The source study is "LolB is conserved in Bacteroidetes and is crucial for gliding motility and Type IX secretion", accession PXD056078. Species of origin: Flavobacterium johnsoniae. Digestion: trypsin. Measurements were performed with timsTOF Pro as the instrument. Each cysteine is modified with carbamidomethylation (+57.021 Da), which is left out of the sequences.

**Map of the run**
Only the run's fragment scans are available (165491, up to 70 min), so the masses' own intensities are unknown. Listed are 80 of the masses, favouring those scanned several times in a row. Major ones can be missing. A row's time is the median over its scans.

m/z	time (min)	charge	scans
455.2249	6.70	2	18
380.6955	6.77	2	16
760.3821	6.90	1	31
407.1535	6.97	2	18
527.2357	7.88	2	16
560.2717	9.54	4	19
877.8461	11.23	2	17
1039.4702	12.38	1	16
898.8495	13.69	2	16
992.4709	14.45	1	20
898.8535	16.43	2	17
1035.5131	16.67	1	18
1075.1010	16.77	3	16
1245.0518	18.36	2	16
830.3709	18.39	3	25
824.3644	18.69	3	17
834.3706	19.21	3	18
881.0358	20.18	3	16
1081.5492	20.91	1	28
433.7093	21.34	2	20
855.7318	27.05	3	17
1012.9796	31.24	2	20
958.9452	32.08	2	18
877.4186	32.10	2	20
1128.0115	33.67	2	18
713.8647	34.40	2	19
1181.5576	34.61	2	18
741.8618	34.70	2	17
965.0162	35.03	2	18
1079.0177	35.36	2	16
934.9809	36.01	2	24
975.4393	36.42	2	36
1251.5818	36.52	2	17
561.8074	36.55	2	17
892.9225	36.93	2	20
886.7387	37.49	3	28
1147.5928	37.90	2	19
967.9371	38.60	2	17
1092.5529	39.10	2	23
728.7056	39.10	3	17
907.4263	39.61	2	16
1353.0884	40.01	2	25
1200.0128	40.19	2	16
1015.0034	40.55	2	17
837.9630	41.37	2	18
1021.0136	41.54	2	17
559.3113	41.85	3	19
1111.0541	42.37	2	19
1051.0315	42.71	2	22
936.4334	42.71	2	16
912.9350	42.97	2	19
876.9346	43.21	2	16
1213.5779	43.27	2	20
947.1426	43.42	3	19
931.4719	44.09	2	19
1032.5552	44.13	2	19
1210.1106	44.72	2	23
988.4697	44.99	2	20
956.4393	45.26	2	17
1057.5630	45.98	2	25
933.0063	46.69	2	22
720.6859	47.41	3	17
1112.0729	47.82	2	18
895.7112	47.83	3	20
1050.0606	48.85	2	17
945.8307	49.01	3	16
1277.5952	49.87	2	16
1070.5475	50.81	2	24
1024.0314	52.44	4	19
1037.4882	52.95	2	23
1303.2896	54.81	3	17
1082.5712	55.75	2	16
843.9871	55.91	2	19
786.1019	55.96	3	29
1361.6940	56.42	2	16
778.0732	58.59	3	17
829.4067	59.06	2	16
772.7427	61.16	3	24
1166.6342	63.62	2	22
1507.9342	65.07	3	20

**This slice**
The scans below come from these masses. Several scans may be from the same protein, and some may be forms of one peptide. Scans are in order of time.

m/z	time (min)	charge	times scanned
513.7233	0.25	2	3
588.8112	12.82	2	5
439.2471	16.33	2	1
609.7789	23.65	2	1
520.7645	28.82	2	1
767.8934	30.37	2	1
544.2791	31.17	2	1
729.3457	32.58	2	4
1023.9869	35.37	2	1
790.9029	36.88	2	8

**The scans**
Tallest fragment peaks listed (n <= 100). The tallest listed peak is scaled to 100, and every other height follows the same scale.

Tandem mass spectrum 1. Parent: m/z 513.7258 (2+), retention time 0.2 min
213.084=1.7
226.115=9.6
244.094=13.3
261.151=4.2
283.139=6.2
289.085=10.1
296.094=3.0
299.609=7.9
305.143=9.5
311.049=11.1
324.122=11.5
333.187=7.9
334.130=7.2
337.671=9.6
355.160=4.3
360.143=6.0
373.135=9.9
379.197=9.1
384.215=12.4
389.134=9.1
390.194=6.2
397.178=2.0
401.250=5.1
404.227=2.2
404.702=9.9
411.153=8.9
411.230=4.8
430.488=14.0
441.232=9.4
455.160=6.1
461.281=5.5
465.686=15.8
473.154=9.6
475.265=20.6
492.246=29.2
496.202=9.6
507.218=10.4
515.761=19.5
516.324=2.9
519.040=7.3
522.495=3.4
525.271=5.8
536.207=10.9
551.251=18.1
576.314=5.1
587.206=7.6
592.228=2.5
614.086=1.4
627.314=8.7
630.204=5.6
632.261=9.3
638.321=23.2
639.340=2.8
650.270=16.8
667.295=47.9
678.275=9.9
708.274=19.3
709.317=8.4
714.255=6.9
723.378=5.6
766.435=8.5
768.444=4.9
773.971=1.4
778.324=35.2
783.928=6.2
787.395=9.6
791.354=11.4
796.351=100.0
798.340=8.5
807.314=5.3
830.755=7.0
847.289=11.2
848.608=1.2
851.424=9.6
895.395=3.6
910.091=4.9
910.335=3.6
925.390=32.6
Peak labels: 213.084 -> b2-18 | 261.151 -> y2 | 360.143 -> b3 | 373.135 -> int. EEN | 390.194 -> y3 | 650.270 -> y5-17 | 667.295 -> y5 | 778.324 -> y6-18 | 796.351 -> y6 | 925.390 -> y7
Leading candidate: TEENYENK (confident)
Protein: TonB-dependent receptor, plug (Fjoh_0118, A5FNS1)

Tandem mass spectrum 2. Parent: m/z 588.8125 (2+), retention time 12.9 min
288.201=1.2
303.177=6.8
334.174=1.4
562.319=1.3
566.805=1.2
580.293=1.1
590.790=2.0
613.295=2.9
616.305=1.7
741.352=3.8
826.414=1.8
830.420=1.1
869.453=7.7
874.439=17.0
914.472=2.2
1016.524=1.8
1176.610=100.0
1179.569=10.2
Peak labels: 303.177 -> y2 | 334.174 -> b3 | 580.293 -> p-17^2 | 616.305 -> y5 | 826.414 -> y7-17 | 874.439 -> b8 | 1176.610 -> p
Leading candidate: GYIARPTDQR (fairly confident)
Protein: TonB-dependent receptor, plug (Fjoh_0118, A5FNS1)

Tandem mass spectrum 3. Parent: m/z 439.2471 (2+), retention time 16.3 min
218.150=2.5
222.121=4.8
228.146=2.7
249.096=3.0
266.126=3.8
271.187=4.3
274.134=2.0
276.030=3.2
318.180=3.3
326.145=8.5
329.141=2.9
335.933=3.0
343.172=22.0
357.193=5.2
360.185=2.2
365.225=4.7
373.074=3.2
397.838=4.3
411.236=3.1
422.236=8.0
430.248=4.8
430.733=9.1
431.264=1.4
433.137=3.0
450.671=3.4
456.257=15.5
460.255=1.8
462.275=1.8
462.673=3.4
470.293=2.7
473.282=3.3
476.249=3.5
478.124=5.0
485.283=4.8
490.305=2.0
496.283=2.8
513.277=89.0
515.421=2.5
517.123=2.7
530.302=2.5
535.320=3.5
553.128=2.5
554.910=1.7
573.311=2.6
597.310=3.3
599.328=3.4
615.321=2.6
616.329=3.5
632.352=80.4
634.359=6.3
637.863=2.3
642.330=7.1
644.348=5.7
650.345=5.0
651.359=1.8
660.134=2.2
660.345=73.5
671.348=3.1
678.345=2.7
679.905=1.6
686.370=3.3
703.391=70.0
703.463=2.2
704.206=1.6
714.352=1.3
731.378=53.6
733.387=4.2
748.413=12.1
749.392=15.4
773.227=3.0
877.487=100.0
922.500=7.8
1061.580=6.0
Peak labels: 218.150 -> y2 | 228.146 -> b2 | 318.180 -> int. IGF | 326.145 -> b3-17 | 343.172 -> b3 | 357.193 -> b7-18^2 | 365.225 -> y3 | 422.236 -> y4 | 430.248 -> p-18^2 | 430.733 -> p-17^2 | 456.257 -> b4 | 485.283 -> a5 | 513.277 -> b5 | 535.320 -> y5 | 632.352 -> y6-18 | 642.330 -> b6-18 | 650.345 -> y6 | 660.345 -> b6 | 703.391 -> y7-18 | 714.352 -> b7-17 | 731.378 -> b7 | 877.487 -> p
Leading candidate: RADIGFAK (confident)
Protein: TonB-dependent receptor, plug (Fjoh_0118, A5FNS1)

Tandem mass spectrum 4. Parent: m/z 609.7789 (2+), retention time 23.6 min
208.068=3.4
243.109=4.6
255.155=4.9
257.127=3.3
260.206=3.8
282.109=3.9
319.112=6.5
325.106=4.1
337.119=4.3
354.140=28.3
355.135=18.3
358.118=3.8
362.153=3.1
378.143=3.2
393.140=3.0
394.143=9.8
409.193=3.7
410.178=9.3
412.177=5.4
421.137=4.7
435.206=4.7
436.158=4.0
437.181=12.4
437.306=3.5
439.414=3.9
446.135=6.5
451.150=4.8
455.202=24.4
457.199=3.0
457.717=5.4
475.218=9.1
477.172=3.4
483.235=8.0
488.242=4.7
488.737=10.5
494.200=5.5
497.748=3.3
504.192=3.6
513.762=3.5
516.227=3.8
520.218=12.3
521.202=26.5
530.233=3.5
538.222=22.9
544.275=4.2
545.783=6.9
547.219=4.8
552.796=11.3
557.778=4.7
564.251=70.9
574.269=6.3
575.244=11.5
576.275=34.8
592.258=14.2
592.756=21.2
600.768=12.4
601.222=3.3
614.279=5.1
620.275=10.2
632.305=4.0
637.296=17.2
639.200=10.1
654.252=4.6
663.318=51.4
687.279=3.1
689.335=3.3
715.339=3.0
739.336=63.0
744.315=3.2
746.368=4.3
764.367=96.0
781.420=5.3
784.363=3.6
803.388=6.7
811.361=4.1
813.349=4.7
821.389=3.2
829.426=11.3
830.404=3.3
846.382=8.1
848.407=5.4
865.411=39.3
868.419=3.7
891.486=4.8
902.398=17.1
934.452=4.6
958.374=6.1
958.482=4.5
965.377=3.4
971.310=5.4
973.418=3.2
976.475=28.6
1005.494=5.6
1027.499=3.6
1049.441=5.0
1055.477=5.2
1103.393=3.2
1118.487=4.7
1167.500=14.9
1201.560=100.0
Peak labels: none
Leading candidate: no reliable match

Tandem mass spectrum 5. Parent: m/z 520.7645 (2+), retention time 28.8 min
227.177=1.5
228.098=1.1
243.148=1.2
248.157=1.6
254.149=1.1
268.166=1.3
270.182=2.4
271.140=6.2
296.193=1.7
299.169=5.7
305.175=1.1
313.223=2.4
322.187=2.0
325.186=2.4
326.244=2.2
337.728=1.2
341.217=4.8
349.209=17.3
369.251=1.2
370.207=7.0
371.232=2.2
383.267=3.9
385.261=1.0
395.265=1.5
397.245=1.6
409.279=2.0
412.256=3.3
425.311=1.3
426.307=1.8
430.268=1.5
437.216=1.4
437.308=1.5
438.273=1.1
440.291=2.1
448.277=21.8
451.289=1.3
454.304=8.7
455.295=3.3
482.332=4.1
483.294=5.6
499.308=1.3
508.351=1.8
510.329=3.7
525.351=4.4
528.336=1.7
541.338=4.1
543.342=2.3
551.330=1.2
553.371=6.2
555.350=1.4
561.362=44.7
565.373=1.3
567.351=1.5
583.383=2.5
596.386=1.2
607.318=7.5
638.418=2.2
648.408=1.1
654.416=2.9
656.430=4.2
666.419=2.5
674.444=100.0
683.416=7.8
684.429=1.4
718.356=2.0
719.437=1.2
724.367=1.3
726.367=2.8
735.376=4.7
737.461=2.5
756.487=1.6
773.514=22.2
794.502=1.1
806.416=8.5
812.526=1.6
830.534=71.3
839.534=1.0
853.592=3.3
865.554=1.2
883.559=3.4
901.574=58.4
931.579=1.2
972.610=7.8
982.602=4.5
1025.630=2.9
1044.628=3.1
Peak labels: 322.187 -> y2 | 437.216 -> y3 | 607.318 -> y5 | 718.356 -> y6-17 | 735.376 -> y6 | 806.416 -> y7
Leading candidate: AYAQGLDFR (fairly confident)
Protein: TonB-dependent receptor, plug (Fjoh_0118, A5FNS1)

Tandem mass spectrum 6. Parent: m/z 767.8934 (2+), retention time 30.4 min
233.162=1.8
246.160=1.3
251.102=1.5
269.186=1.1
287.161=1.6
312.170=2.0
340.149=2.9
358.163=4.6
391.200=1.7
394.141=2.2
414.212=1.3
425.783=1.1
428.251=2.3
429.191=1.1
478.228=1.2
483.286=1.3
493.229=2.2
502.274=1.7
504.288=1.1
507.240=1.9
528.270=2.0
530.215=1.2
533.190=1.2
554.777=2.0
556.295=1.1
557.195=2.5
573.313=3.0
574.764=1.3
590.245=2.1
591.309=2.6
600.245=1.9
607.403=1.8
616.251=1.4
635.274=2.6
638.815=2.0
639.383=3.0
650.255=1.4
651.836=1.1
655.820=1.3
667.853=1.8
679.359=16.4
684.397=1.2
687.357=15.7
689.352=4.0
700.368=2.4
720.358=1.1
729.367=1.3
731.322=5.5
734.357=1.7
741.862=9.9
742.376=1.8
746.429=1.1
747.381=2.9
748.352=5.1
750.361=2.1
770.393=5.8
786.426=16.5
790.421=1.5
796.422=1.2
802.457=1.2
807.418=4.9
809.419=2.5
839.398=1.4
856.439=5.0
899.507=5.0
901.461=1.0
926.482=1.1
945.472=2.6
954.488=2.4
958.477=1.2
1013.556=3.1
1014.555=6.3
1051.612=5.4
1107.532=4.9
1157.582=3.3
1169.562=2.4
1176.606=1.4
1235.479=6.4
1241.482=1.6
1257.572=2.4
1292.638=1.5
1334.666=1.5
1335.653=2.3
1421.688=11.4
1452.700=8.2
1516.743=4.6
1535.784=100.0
Peak labels: 246.160 -> y2 | 340.149 -> b3-18 | 358.163 -> b3 | 502.274 -> y4 | 556.295 -> y5-17 | 573.313 -> y5 | 635.274 -> b5 | 687.357 -> y6 | 720.358 -> a6 | 731.322 -> b6-17 | 748.352 -> b6 | 786.426 -> y7 | 899.507 -> y8 | 1013.556 -> y9 | 1014.555 -> y9 M+1 | 1176.606 -> y10
Leading candidate: EIDYNLVNAQQAR isolated at M+1 (fairly confident)
Protein: DNA topoisomerase 1 (topA, A5FIU3)

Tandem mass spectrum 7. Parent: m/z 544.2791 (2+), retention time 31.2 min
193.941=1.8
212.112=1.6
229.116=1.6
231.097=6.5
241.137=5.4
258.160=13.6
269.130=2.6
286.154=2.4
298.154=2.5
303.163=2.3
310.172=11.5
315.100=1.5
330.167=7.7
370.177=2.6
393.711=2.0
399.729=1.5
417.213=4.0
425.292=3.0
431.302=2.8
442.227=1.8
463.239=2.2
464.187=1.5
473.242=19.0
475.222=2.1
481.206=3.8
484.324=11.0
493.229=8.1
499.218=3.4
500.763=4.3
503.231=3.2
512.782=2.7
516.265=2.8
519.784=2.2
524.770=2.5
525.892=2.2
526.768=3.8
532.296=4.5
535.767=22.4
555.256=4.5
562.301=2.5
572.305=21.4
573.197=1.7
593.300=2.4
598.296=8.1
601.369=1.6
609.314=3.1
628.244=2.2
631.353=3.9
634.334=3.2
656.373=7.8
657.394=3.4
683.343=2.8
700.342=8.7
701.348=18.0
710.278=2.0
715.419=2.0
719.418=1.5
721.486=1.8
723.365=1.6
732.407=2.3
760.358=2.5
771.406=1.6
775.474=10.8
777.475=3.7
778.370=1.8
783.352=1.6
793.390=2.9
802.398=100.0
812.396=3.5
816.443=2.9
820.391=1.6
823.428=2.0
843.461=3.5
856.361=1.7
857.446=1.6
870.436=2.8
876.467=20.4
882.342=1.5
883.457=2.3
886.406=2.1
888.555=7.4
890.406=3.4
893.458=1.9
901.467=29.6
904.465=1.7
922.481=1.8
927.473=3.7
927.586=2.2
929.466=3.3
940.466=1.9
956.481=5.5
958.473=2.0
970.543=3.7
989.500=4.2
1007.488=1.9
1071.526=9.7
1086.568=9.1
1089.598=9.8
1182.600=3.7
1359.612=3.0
Peak labels: 229.116 -> int. EV | 231.097 -> int. TE | 258.160 -> a2 | 286.154 -> b2 | 310.172 -> y2 | 330.167 -> int. VTE | 442.227 -> y7-18^2 | 473.242 -> y3 | 493.229 -> int. TEVY | 535.767 -> p-17^2 | 572.305 -> y4 | 683.343 -> y5-18 | 701.348 -> y5 | 760.358 -> b6-18 | 778.370 -> b6 | 802.398 -> y6 | 883.457 -> y7-18 | 901.467 -> y7
Leading candidate: WVTEVYYK (confident)
Protein: TonB-dependent receptor, plug (Fjoh_0118, A5FNS1)

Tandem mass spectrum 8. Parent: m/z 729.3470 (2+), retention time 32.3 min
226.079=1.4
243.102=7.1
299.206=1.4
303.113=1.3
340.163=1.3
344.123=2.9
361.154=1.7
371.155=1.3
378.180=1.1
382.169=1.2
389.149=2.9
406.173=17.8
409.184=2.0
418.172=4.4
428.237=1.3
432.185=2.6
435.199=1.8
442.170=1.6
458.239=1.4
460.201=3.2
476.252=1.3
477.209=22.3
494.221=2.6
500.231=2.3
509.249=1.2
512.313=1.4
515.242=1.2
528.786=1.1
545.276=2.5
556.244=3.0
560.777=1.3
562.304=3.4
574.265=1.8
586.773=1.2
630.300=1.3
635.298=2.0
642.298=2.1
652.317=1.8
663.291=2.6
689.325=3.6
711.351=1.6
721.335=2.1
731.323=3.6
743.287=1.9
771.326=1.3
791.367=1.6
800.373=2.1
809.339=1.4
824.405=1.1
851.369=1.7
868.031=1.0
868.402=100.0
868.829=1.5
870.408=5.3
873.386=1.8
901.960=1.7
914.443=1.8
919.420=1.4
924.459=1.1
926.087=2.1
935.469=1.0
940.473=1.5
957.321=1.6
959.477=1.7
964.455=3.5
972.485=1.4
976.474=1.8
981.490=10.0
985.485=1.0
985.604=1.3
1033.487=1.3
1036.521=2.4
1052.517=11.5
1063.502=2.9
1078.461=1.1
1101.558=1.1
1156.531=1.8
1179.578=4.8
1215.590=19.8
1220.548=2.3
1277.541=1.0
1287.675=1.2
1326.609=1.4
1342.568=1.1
Peak labels: 226.079 -> b2-17 | 378.180 -> a3 | 389.149 -> b3-17 | 406.173 -> b3 | 476.252 -> int. QYAI | 477.209 -> b4 | 851.369 -> y7-17 | 868.402 -> y7 | 964.455 -> b8 | 981.490 -> y8 | 1052.517 -> y9 | 1078.461 -> b9-17 | 1215.590 -> y10 | 1326.609 -> y11-17
Leading candidate: NQYAIPNYMTSR (fairly confident)
Protein: TonB-dependent receptor, plug (Fjoh_0118, A5FNS1)

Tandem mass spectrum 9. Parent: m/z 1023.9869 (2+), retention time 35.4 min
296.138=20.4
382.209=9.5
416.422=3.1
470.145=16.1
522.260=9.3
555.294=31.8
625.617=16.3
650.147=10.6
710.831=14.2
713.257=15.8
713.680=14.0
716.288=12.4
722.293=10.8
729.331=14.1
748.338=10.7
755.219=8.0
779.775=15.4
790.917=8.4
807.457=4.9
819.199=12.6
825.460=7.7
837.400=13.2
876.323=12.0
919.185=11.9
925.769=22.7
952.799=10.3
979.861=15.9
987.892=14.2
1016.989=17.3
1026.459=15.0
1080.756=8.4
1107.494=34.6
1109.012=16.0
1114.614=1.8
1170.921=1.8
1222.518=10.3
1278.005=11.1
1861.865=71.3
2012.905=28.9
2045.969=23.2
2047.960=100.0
Peak labels: none
Leading candidate: no confident match

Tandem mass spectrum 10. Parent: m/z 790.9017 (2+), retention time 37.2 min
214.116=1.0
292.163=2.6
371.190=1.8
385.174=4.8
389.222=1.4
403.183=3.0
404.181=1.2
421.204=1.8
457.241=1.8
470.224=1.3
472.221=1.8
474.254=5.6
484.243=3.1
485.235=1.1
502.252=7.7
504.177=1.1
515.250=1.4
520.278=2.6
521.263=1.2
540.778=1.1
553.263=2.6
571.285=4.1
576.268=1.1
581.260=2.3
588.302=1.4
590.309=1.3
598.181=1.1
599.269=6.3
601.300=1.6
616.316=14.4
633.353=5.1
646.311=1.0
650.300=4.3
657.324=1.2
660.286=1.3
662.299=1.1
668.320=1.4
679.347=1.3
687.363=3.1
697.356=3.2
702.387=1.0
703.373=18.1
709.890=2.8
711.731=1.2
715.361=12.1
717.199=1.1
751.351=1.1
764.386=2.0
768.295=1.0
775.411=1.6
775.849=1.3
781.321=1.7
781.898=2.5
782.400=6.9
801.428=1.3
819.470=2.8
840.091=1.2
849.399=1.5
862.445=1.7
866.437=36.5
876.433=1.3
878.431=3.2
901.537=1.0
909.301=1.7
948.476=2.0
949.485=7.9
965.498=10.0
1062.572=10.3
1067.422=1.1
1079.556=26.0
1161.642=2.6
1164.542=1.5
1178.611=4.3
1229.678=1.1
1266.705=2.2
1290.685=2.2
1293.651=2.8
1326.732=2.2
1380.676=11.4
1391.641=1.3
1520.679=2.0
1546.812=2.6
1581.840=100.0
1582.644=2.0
Peak labels: 385.174 -> b4-18 | 403.183 -> b4 | 474.254 -> y8-18^2 | 484.243 -> b5-18 | 502.252 -> b5 | 599.269 -> b6-17 | 687.363 -> a7 | 697.356 -> b7-18 | 703.373 -> y6 | 715.361 -> b7 | 781.898 -> p-18^2 | 849.399 -> y7-17 | 866.437 -> y7 | 878.431 -> b8 | 948.476 -> y8-17 | 965.498 -> y8 | 1079.556 -> y9 | 1178.611 -> y10 | 1293.651 -> y11 | 1380.676 -> y12
Leading candidate: SLSDVNVYSIDNVR (confident)
Protein: TonB-dependent receptor, plug (Fjoh_0118, A5FNS1)
Looks chimeric with: YKEVLSVLESATDK, charge 2, m/z 791.43; its peaks: 292.163 -> b2 | 520.278 -> b4 | 650.300 -> y6 | 949.485 -> y9 | 1062.572 -> y10 | 1161.642 -> y11 | 1290.685 -> y12

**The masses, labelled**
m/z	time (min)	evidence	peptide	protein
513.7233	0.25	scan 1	TEENYENK	TonB-dependent receptor, plug (A5FNS1)
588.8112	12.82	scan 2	GYIARPTDQR	TonB-dependent receptor, plug (A5FNS1)
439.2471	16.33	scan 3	RADIGFAK	TonB-dependent receptor, plug (A5FNS1)
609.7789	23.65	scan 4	unknown	-
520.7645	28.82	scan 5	AYAQGLDFR	TonB-dependent receptor, plug (A5FNS1)
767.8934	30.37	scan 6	EIDYNLVNAQQAR isolated at M+1	topA
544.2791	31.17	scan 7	WVTEVYYK	TonB-dependent receptor, plug (A5FNS1)
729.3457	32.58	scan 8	NQYAIPNYMTSR	TonB-dependent receptor, plug (A5FNS1)
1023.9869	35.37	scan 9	unknown	-
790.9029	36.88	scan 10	SLSDVNVYSIDNVR	TonB-dependent receptor, plug (A5FNS1)

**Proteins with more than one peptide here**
- Scans 1, 2, 3, 5, 7, 8 and 10: 7 peptides of TonB-dependent receptor, plug (Fjoh_0118, A5FNS1). These scans cover residues 616-637, 648-656, 676-693, 744-751 and 800-811 of its 821 residues.